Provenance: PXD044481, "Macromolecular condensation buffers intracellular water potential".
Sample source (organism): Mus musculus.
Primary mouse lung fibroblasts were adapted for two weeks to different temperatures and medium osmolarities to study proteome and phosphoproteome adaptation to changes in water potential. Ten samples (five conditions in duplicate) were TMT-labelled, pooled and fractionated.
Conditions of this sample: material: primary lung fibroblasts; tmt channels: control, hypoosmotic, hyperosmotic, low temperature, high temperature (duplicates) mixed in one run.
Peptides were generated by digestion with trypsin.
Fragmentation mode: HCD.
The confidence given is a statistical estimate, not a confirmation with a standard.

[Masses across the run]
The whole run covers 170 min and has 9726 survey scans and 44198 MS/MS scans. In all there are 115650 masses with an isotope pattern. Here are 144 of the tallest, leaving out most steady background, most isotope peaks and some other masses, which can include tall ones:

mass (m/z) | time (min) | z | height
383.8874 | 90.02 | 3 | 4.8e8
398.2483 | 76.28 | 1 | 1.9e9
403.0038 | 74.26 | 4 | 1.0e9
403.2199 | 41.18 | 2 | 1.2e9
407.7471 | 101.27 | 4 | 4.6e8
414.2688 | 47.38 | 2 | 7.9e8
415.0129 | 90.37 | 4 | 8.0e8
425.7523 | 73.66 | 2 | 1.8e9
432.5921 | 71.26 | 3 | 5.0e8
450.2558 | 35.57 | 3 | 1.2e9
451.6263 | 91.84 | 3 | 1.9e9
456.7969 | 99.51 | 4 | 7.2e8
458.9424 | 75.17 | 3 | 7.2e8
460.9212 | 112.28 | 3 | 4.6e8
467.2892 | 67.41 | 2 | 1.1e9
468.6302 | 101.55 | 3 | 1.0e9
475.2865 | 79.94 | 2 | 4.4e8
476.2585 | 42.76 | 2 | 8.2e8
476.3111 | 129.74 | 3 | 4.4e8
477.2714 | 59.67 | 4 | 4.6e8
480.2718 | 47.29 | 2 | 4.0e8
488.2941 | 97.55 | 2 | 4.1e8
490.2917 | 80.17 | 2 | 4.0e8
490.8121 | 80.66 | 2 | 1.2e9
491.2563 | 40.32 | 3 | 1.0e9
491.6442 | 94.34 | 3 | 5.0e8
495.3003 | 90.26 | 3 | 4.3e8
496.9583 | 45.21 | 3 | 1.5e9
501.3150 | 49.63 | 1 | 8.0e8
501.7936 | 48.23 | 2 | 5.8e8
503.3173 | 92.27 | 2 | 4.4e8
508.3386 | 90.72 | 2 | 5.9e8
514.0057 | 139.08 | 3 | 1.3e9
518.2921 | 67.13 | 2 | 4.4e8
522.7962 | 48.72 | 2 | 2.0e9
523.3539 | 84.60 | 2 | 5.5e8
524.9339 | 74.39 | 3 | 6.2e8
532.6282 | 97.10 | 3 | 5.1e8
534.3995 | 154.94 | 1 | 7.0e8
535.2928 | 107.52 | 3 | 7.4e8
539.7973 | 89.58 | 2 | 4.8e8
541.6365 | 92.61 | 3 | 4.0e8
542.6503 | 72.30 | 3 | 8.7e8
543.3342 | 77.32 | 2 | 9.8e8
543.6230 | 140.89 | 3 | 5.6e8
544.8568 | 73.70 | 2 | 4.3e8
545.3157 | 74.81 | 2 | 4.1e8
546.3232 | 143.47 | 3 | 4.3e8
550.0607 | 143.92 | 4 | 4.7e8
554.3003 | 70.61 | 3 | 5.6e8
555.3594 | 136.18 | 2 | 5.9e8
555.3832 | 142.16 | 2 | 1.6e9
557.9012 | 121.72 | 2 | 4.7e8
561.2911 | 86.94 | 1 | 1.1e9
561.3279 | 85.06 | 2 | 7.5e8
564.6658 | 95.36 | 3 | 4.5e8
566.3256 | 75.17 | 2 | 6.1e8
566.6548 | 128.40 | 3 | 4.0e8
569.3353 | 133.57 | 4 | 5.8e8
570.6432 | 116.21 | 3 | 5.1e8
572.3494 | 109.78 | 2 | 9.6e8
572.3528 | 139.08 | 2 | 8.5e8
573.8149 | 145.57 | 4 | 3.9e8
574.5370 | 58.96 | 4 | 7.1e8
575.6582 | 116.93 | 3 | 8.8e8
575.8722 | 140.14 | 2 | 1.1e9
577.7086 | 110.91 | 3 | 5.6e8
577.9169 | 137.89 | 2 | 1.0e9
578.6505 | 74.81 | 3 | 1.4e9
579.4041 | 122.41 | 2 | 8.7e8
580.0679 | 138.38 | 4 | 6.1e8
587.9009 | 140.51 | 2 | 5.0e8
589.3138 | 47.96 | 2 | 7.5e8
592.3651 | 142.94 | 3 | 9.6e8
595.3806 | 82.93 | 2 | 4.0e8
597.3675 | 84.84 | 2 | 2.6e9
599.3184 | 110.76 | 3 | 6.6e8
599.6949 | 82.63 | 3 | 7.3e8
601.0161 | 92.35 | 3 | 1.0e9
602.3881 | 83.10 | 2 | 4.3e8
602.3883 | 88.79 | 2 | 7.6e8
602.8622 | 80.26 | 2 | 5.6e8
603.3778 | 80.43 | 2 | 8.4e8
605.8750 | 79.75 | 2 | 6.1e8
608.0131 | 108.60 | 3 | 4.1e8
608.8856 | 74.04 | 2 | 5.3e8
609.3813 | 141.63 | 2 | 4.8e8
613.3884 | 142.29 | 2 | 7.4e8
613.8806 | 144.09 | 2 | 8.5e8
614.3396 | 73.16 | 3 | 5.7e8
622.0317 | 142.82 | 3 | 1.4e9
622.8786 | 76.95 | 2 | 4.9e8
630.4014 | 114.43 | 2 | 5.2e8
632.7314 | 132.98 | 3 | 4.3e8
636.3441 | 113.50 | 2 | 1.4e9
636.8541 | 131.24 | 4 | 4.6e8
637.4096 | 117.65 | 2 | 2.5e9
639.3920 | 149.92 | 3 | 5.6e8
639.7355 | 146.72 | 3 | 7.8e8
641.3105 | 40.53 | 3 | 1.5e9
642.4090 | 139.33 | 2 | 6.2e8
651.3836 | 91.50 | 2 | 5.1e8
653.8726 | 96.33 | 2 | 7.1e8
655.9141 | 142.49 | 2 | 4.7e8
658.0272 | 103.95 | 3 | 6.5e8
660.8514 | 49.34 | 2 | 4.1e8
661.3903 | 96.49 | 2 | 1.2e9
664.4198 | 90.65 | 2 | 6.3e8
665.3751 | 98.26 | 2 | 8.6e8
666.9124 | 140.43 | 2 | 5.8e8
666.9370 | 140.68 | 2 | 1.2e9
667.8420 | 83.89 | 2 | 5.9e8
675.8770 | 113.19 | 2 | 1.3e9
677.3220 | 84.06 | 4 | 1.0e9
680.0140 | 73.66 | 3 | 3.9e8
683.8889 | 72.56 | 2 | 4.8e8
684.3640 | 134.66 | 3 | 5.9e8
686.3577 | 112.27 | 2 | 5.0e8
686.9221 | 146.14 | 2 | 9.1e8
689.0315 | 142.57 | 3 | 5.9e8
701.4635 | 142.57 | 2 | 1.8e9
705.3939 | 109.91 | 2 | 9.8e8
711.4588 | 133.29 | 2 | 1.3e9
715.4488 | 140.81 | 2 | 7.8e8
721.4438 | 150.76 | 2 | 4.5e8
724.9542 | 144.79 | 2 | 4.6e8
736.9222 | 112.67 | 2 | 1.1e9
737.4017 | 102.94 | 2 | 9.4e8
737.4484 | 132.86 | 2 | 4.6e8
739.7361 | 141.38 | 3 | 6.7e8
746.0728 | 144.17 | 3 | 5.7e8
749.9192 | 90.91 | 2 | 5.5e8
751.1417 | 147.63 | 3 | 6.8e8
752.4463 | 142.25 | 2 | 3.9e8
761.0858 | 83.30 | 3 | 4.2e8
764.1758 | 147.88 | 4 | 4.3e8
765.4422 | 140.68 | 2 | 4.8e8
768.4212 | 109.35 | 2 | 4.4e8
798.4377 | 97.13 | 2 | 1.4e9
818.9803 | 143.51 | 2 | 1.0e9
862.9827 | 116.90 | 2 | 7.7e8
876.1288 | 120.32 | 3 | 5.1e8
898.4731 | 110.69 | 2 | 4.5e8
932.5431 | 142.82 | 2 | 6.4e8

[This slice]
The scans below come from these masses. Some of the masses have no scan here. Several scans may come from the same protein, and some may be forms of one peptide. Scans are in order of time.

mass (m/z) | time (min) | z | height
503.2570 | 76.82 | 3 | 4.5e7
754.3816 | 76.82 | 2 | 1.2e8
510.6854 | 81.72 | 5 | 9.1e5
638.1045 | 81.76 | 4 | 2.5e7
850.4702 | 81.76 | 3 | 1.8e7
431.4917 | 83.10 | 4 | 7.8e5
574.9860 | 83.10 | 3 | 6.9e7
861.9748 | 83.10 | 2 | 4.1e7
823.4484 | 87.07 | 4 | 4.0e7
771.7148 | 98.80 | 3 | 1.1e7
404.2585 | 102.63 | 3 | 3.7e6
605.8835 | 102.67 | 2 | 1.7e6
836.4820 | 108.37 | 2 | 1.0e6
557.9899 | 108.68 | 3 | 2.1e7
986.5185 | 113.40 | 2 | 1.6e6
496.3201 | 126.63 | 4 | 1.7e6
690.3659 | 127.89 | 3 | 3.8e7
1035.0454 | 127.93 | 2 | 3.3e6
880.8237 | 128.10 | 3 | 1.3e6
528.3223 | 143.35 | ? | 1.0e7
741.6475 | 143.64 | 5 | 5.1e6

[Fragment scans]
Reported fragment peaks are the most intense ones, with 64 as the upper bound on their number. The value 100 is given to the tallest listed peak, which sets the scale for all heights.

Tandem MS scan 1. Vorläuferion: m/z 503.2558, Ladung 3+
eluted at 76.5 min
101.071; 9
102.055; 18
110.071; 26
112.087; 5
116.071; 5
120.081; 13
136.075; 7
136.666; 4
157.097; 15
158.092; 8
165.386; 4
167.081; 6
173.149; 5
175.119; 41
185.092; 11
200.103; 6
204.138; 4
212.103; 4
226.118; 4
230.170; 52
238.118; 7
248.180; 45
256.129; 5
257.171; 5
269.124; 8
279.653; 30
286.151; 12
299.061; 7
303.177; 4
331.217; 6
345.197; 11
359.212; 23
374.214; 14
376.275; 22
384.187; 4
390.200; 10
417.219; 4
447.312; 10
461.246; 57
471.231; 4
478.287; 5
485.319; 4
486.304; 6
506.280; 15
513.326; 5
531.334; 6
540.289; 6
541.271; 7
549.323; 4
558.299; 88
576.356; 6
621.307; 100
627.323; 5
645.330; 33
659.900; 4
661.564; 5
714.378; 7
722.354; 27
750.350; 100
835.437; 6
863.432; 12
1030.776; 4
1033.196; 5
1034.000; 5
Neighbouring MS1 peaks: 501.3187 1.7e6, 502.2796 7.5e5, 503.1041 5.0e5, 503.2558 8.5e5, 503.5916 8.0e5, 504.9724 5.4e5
Rank 1: (tmt)-EFDELSPSAQR (almost certain)
Fragment matches: 101.07 (imm Q); 102.06 (imm E); 112.09 (imm R-NH3); 120.08 (imm F); 157.10 (int. SP-CO); 158.09 (y1-NH3); 167.08 (int. SP-H2O); 175.12 (y1); 185.09 (int. SP); 200.10 (int. AQ); 230.17 (cleaved tag); 238.12 (int. PSA-H2O); 256.13 (int. PSA); 279.65 (y5²⁺); 286.15 (y2-NH3); 303.18 (y2); 331.22 (a1); 359.21 (b1); 374.21 (y3); 384.19 (int. PSAQ); 461.25 (y4); 478.29 (a2); 506.28 (b2); 540.29 (y5-H2O); 541.27 (y5-NH3); 558.30 (y5); 621.31 (b3); 627.32 (y6-H2O); 645.33 (y6); 722.35 (a4); 750.35 (b4); 835.44 (a5); 863.43 (b5)

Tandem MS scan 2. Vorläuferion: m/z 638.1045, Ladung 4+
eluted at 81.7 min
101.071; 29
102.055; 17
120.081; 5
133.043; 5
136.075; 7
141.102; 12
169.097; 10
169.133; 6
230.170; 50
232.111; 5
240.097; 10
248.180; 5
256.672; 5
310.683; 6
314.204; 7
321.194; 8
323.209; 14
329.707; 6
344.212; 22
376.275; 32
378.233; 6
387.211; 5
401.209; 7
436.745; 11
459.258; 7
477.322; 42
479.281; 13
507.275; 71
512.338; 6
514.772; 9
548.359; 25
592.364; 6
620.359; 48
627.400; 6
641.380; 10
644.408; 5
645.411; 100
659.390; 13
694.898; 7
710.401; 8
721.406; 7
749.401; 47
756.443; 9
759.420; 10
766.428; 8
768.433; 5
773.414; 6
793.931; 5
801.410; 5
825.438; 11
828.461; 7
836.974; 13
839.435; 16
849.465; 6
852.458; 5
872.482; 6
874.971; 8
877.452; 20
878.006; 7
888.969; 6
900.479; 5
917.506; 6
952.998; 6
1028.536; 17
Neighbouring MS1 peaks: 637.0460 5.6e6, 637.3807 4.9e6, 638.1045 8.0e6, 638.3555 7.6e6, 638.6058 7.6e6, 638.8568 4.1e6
Rank 1: (tmt)-NYLEQPGK(tmt)EC(cam)VQPATK(tmt) (almost certain)
Fragment matches: 101.07 (imm Q); 102.06 (imm E); 133.04 (imm C(cam)); 136.08 (imm Y); 141.10 (int. PA-CO); 169.10 (int. PA); 230.17 (cleaved tag); 314.20 (y4-H2O²⁺); 323.21 (y4²⁺); 344.21 (b1); 376.28 (y1); 378.23 (y5-H2O²⁺); 477.32 (y2); 479.28 (a2); 507.28 (b2); 512.34 (int. PGK(tmt)); 548.36 (y3); 592.36 (a3); 620.36 (b3); 627.40 (y4-H2O); 641.38 (int. PGK(tmt)E); 645.41 (y4); 694.90 (b8²⁺); 721.41 (a4); 749.40 (b4); 756.44 (y5-NH3); 759.42 (b9²⁺); 801.41 (int. PGK(tmt)EC(cam)); 828.46 (y11-NH3²⁺); 836.97 (y11²⁺); 839.44 (b10²⁺); 849.47 (a5); 877.45 (b5); 888.97 (b11²⁺); 900.48 (int. PGK(tmt)EC(cam)V); 953.00 (b12²⁺); 1028.54 (b14-NH3²⁺)

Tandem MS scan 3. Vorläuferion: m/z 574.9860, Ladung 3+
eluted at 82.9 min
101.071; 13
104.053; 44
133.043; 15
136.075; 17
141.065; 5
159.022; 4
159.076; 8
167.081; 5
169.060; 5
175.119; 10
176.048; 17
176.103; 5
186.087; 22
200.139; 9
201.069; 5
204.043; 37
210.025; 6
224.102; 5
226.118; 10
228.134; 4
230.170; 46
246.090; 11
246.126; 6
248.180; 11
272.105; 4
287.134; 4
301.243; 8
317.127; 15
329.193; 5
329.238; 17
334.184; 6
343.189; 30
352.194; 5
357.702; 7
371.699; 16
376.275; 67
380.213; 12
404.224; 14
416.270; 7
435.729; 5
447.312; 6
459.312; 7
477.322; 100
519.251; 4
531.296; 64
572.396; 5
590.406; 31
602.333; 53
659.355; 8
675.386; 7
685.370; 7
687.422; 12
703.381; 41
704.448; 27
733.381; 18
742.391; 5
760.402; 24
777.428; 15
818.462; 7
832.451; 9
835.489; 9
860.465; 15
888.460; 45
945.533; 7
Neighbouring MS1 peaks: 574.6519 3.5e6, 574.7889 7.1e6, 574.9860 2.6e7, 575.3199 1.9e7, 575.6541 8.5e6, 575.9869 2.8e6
Rank 1: (tmt)-VSDATGQMNLTK(tmt) (almost certain)
Fragment matches: 101.07 (imm Q); 104.05 (imm M); 141.07 (int. TG-H2O); 159.08 (int. TG); 186.09 (int. GQ); 200.14 (int. NL-CO); 228.13 (int. NL); 230.17 (cleaved tag); 246.09 (int. MN); 287.13 (int. TGQ); 301.24 (a1); 317.13 (int. GQM); 329.24 (b1); 376.28 (y1); 416.27 (b2); 459.31 (y2-H2O); 477.32 (y2); 531.30 (b3); 572.40 (y3-H2O); 590.41 (y3); 602.33 (b4); 675.39 (a5); 685.37 (b5-H2O); 687.42 (y4-NH3); 703.38 (b5); 704.45 (y4); 742.39 (b6-H2O); 760.40 (b6); 818.46 (y5-NH3); 835.49 (y5); 860.47 (a7); 888.46 (b7); 945.53 (y6-H2O)

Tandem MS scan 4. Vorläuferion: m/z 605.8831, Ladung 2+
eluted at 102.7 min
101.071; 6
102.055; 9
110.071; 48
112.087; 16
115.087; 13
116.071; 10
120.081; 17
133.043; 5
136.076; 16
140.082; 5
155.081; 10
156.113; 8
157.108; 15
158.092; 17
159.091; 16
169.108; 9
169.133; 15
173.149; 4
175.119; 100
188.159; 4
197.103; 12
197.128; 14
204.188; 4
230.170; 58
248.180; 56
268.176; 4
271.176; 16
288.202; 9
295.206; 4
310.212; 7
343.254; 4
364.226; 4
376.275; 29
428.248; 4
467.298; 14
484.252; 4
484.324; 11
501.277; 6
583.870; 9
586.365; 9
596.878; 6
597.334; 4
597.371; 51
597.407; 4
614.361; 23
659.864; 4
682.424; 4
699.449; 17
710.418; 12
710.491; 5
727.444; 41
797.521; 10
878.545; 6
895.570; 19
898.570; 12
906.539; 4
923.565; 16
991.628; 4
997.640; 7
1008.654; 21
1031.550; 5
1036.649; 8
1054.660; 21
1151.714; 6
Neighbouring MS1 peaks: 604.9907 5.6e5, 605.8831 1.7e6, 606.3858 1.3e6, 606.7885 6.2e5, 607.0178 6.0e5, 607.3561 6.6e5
Rank 1: RGVTSILPVLR (almost certain)
Fragment matches: 112.09 (imm R-NH3); 157.11 (y1-H2O); 158.09 (y1-NH3); 169.13 (int. PV-CO); 175.12 (y1); 197.10 (b2-NH3); 197.13 (int. PV); 271.18 (y2-NH3); 288.20 (y2); 310.21 (int. LPV); 364.23 (b7²⁺); 467.30 (y4-NH3); 484.25 (b5-NH3); 484.32 (y4); 501.28 (b5); 586.37 (a6); 596.88 (precursor-H2O²⁺); 597.33 (b6-NH3); 597.37 (precursor-NH3²⁺); 597.41 (y5); 614.36 (b6); 699.45 (a7); 710.42 (b7-NH3); 710.49 (y6); 727.44 (b7); 797.52 (y7); 895.57 (a9); 898.57 (y8); 906.54 (b9-NH3); 923.57 (b9); 997.64 (y9); 1008.65 (a10); 1036.65 (b10); 1054.66 (y10)

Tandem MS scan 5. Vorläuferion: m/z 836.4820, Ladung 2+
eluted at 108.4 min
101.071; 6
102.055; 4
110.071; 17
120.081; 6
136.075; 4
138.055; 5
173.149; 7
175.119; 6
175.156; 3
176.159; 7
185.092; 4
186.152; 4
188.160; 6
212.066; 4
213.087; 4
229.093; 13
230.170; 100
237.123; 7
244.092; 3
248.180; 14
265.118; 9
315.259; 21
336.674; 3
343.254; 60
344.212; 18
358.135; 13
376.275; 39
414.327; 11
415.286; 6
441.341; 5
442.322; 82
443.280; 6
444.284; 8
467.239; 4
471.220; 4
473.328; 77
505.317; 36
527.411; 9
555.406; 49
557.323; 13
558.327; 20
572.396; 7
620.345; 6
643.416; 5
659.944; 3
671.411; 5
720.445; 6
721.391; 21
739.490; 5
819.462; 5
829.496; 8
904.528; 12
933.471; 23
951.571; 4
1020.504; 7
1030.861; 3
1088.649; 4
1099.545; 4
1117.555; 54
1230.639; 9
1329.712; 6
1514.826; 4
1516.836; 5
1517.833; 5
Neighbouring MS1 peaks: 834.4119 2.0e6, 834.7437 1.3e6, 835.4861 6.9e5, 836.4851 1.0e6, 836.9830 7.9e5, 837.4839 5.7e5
Rank 1: (tmt)-LVLPSPDTDEK(tmt) (almost certain)
Fragment matches: 102.06 (imm E); 185.09 (int. PS); 213.09 (int. PD); 230.17 (cleaved tag); 315.26 (a1); 343.25 (b1); 376.28 (y1); 414.33 (a2); 442.32 (b2); 467.24 (y6²⁺); 505.32 (y2); 527.41 (a3); 555.41 (b3); 620.35 (y3); 721.39 (y4); 739.49 (b5); 933.47 (y6); 951.57 (b7); 1020.50 (y7); 1099.55 (y8-H2O); 1117.56 (y8); 1230.64 (y9); 1329.71 (y10)

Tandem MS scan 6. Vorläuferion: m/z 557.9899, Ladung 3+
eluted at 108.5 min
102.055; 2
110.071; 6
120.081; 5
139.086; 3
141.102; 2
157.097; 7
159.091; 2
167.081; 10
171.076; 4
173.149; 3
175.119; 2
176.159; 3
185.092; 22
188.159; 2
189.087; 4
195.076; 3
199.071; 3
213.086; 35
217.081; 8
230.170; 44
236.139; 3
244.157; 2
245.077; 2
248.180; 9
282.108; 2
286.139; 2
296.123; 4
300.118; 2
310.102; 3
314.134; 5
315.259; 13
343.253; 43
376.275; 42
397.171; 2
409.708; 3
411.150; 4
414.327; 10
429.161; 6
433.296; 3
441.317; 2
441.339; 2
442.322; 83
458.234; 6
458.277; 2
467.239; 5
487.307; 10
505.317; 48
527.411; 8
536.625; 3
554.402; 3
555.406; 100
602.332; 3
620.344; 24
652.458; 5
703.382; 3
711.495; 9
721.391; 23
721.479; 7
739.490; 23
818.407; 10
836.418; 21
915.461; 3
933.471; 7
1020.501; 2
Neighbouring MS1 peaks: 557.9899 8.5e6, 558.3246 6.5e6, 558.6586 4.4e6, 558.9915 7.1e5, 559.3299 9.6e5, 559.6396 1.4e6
Same neutral mass as scan 5, at another charge and at about the same time. Shared peaks include scan 5's b5, y1, y2, y3, y4, y6, y6²⁺ and y7.
Rank 1: (tmt)-LVLPSPDTDEK(tmt) (almost certain)
Fragment matches: 102.06 (imm E); 157.10 (int. PS-CO); 167.08 (int. PS-H2O); 185.09 (int. PS); 189.09 (int. DT-CO); 199.07 (int. DT-H2O); 213.09 (int. PD); 217.08 (int. DT); 230.17 (cleaved tag); 244.16 (y2-H2O²⁺); 245.08 (int. DE); 282.11 (int. SPD-H2O); 296.12 (int. PDT-H2O); 300.12 (int. SPD); 314.13 (int. PDT); 315.26 (a1); 343.25 (b1); 376.28 (y1); 397.17 (int. PSPD); 409.71 (y5-H2O²⁺); 414.33 (a2); 429.16 (int. PDTD); 442.32 (b2); 458.23 (y6-H2O²⁺); 467.24 (y6²⁺); 487.31 (y2-H2O); 505.32 (y2); 527.41 (a3); 555.41 (b3); 602.33 (y3-H2O); 620.34 (y3); 652.46 (b4); 703.38 (y4-H2O); 711.50 (a5); 721.39 (y4); 721.48 (b5-H2O); 739.49 (b5); 818.41 (y5-H2O); 836.42 (y5); 915.46 (y6-H2O); 933.47 (y6); 1020.50 (y7)

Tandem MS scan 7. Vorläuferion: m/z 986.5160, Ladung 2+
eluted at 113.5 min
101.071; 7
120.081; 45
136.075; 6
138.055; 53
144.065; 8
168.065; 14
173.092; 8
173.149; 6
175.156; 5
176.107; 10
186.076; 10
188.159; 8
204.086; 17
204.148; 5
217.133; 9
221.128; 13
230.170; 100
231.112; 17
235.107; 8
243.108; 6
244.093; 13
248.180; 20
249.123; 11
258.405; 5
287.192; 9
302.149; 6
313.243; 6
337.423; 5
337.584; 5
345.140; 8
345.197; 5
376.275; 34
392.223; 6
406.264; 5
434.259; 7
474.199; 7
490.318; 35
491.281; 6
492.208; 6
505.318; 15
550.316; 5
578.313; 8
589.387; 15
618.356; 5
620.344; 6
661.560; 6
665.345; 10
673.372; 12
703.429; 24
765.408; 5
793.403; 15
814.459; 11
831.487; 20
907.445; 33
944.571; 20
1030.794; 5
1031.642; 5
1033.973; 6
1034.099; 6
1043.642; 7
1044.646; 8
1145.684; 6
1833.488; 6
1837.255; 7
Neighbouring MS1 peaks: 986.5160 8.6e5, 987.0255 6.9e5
Rank 1: no peptide assigned

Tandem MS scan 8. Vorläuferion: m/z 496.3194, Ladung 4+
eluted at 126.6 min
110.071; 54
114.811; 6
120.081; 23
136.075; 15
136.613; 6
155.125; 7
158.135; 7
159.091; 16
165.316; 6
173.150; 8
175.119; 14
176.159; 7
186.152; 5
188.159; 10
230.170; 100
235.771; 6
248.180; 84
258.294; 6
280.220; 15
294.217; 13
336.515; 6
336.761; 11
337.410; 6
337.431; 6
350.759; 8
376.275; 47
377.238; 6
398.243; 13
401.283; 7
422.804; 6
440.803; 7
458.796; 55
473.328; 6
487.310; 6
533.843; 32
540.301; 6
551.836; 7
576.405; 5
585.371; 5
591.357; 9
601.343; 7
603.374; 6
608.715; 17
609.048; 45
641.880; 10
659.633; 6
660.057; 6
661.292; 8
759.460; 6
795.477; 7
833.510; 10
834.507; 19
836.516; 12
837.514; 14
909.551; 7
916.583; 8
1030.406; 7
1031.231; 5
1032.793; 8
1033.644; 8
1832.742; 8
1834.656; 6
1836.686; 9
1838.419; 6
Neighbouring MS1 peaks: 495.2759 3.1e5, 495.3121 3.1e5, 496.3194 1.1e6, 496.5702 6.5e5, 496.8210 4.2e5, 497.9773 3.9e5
Rank 1: (tmt)-K(tmt)LTDWFK(tmt)K(tmt) (almost certain)
Fragment matches: 120.08 (imm F); 159.09 (imm W); 230.17 (cleaved tag); 294.22 (b1²⁺); 350.76 (b2²⁺); 376.28 (y1); 401.28 (b3²⁺); 440.80 (y3²⁺); 458.80 (b4²⁺); 533.84 (y4²⁺); 551.84 (b5²⁺); 591.36 (y5²⁺); 641.88 (y6²⁺); 795.48 (b7-NH3²⁺); 916.58 (b4)

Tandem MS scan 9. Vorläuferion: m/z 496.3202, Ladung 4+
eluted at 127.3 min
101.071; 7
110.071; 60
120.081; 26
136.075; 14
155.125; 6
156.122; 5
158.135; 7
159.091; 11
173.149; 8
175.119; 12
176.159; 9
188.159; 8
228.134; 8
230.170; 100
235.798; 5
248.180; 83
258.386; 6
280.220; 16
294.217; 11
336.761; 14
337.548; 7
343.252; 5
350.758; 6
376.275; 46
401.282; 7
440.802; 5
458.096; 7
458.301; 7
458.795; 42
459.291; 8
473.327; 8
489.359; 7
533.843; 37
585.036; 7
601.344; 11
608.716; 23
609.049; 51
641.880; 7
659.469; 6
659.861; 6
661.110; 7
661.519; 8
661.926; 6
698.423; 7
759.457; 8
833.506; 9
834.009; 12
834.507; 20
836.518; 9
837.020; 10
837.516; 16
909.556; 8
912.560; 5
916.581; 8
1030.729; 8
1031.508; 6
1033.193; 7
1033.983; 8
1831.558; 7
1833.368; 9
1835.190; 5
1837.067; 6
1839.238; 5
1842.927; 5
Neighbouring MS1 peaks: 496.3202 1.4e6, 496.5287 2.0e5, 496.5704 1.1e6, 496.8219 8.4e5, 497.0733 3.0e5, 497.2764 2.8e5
Same precursor as scan 8. Recurring here: that scan's b2²⁺, b3²⁺, b4, b4²⁺, y1, y3²⁺, y4²⁺ and y6²⁺.
Rank 1: (tmt)-K(tmt)LTDWFK(tmt)K(tmt) (almost certain)
Fragment matches: 120.08 (imm F); 159.09 (imm W); 230.17 (cleaved tag); 294.22 (b1²⁺); 350.76 (b2²⁺); 376.28 (y1); 401.28 (b3²⁺); 440.80 (y3²⁺); 458.80 (b4²⁺); 533.84 (y4²⁺); 641.88 (y6²⁺); 698.42 (y7²⁺); 916.58 (b4)

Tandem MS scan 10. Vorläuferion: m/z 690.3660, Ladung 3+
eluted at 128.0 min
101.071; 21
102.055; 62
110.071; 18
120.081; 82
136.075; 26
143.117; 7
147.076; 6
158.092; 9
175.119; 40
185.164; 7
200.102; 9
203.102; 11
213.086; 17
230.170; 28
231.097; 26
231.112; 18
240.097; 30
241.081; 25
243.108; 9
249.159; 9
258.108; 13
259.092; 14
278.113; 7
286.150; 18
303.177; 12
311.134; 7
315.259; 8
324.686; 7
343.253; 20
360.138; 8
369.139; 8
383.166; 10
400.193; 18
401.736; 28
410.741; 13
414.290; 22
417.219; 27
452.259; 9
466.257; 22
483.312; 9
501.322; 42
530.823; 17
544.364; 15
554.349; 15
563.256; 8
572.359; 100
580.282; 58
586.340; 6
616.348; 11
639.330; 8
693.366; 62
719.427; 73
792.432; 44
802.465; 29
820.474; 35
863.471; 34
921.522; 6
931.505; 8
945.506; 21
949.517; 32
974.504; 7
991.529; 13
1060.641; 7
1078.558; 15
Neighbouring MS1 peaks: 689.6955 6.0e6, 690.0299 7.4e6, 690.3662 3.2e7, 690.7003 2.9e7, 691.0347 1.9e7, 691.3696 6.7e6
Rank 1: (tmt)-LASAFTEEQAVLYNQR (almost certain)
Fragment matches: 101.07 (imm Q); 102.06 (imm E); 120.08 (imm F); 136.08 (imm Y); 158.09 (y1-NH3); 175.12 (y1); 200.10 (int. QA); 203.10 (int. TE-CO); 213.09 (int. TE-H2O); 230.17 (cleaved tag); 231.10 (int. TE); 240.10 (int. EQ-H2O); 241.08 (int. EE-H2O); 243.11 (int. NQ); 258.11 (int. EQ); 259.09 (int. EE); 278.11 (int. YN); 286.15 (y2-NH3); 303.18 (y2); 315.26 (a1); 343.25 (b1); 360.14 (int. TEE); 400.19 (y3-NH3); 414.29 (b2); 417.22 (y3); 483.31 (b3-H2O); 501.32 (b3); 544.36 (a4); 554.35 (b4-H2O); 563.26 (y4-NH3); 572.36 (b4); 580.28 (y4); 693.37 (y5); 719.43 (b5); 792.43 (y6); 802.47 (b6-H2O); 820.47 (b6); 863.47 (y7); 921.52 (a7); 931.51 (b7-H2O); 949.52 (b7); 974.50 (y8-NH3); 991.53 (y8); 1078.56 (b8)

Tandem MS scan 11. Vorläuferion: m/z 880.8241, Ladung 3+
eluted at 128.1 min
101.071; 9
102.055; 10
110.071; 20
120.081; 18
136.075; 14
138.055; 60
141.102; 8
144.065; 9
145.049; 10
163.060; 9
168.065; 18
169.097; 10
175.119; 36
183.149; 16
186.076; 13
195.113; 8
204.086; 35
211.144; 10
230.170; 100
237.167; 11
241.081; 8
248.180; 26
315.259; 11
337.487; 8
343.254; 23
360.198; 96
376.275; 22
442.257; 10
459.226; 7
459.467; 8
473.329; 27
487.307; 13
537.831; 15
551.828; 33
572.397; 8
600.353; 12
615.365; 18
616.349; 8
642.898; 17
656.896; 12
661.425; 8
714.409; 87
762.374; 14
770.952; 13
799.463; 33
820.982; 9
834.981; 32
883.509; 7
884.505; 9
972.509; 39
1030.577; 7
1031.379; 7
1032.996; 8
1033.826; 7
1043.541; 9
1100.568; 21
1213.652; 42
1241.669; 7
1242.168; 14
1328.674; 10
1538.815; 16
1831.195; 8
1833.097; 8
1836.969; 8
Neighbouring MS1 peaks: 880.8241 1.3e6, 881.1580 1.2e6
Rank 1: (tmt)-LSGEK(tmt)EPLDLGAPISSLDGQR (almost certain)
Fragment matches: 101.07 (imm Q); 102.06 (imm E); 141.10 (int. AP-CO); 169.10 (int. AP); 175.12 (y1); 183.15 (int. PL-CO); 211.14 (int. PL); 230.17 (cleaved tag); 315.26 (a1); 343.25 (b1); 360.20 (y3); 487.31 (b3); 551.83 (b6²⁺); 600.35 (b7²⁺); 616.35 (b4); 656.90 (b8²⁺); 714.41 (b9²⁺); 762.37 (y7); 770.95 (b10²⁺); 799.46 (b11²⁺); 834.98 (b12²⁺); 883.51 (b13²⁺); 972.51 (y9); 1043.54 (y10); 1100.57 (y11); 1213.65 (y12); 1328.67 (y13); 1538.82 (y15)

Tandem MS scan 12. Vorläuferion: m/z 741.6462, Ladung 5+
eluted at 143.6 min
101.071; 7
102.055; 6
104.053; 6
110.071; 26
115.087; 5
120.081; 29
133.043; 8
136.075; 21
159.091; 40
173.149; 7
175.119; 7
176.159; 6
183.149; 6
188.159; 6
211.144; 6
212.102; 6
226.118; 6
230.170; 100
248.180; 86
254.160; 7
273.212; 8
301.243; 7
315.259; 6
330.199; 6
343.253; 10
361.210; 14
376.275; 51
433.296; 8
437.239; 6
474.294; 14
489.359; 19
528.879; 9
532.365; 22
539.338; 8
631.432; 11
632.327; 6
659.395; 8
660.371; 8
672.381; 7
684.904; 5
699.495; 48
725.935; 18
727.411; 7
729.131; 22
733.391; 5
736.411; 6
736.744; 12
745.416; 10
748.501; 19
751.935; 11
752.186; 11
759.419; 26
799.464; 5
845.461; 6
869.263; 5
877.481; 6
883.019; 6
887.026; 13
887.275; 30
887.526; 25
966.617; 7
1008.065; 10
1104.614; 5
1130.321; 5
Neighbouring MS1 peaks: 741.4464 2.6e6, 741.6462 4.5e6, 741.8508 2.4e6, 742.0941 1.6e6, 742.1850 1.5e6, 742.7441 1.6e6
Rank 1: (tmt)-MIWWANK(tmt)EPRPPLEPQTIK(tmt)PILK(tmt) as its M+2 isotope (highly likely) or (tmt)-MIWWAN(deam)K(tmt)EPRPPLEPQTIK(tmt)PILK(tmt) as its M+1 isotope (less likely)
Fragment matches (best match): 101.07 (imm Q); 102.06 (imm E); 104.05 (imm M); 159.09 (imm W); 230.17 (cleaved tag); 361.21 (b1); 376.28 (y1); 437.24 (int. PPLE); 474.29 (b2); 489.36 (y2); 528.88 (y5²⁺); 660.37 (b3); 672.38 (int. ANK(tmt)E); 699.50 (y4); 729.13 (y15³⁺); 736.41 (b14³⁺); 736.74 (b14³⁺ isotope); 748.50 (y9²⁺); 759.42 (b8²⁺); 877.48 (b10-NH3²⁺); 966.62 (y13²⁺)

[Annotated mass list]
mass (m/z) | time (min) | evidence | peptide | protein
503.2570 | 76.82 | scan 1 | (tmt)-EFDELSPSAQR | Atp2a2
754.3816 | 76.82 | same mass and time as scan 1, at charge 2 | (tmt)-EFDELSPSAQR | Atp2a2
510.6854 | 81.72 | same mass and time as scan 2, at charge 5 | (tmt)-NYLEQPGK(tmt)EC(cam)VQPATK(tmt) | Atp2a2
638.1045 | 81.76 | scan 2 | (tmt)-NYLEQPGK(tmt)EC(cam)VQPATK(tmt) | Atp2a2
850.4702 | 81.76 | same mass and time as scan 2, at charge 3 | (tmt)-NYLEQPGK(tmt)EC(cam)VQPATK(tmt) | Atp2a2
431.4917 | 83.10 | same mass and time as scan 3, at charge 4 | (tmt)-VSDATGQMNLTK(tmt) | Capg
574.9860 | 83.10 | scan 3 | (tmt)-VSDATGQMNLTK(tmt) | Capg
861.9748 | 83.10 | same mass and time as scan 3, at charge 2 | (tmt)-VSDATGQMNLTK(tmt) | Capg
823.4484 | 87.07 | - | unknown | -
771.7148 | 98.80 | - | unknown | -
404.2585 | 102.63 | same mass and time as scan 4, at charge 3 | RGVTSILPVLR | Gcn1
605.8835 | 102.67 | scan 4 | RGVTSILPVLR | Gcn1
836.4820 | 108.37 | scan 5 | (tmt)-LVLPSPDTDEK(tmt) | Gcn1
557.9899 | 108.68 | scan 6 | (tmt)-LVLPSPDTDEK(tmt) | Gcn1
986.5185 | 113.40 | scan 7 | unknown | -
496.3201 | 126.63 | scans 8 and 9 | (tmt)-K(tmt)LTDWFK(tmt)K(tmt) | Gcn1
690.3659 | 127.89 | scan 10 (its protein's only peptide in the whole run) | (tmt)-LASAFTEEQAVLYNQR | Srp68 (rests on one peptide)
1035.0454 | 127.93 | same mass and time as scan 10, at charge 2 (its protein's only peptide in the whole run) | (tmt)-LASAFTEEQAVLYNQR | Srp68 (rests on one peptide)
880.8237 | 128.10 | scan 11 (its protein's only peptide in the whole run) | (tmt)-LSGEK(tmt)EPLDLGAPISSLDGQR | Rgs12 (rests on one peptide)
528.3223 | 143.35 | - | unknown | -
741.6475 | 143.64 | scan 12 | (tmt)-MIWWANK(tmt)EPRPPLEPQTIK(tmt)PILK(tmt) as its M+2 isotope | Gcn1

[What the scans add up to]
- Scans 1 and 2: 2 peptides of Sarcoplasmic/endoplasmic reticulum calcium ATPase 2 (Atp2a2, O55143). These scans cover residues 656-666 and 989-1004 of its 1044 residues.
- Scans 4, 5, 6, 8, 9 and 12: 4 peptides of Stalled ribosome sensor GCN1 (Gcn1, E9PVA8). These scans cover residues 424-431, 1111-1121, 2259-2269 and 2573-2595 of its 2671 residues.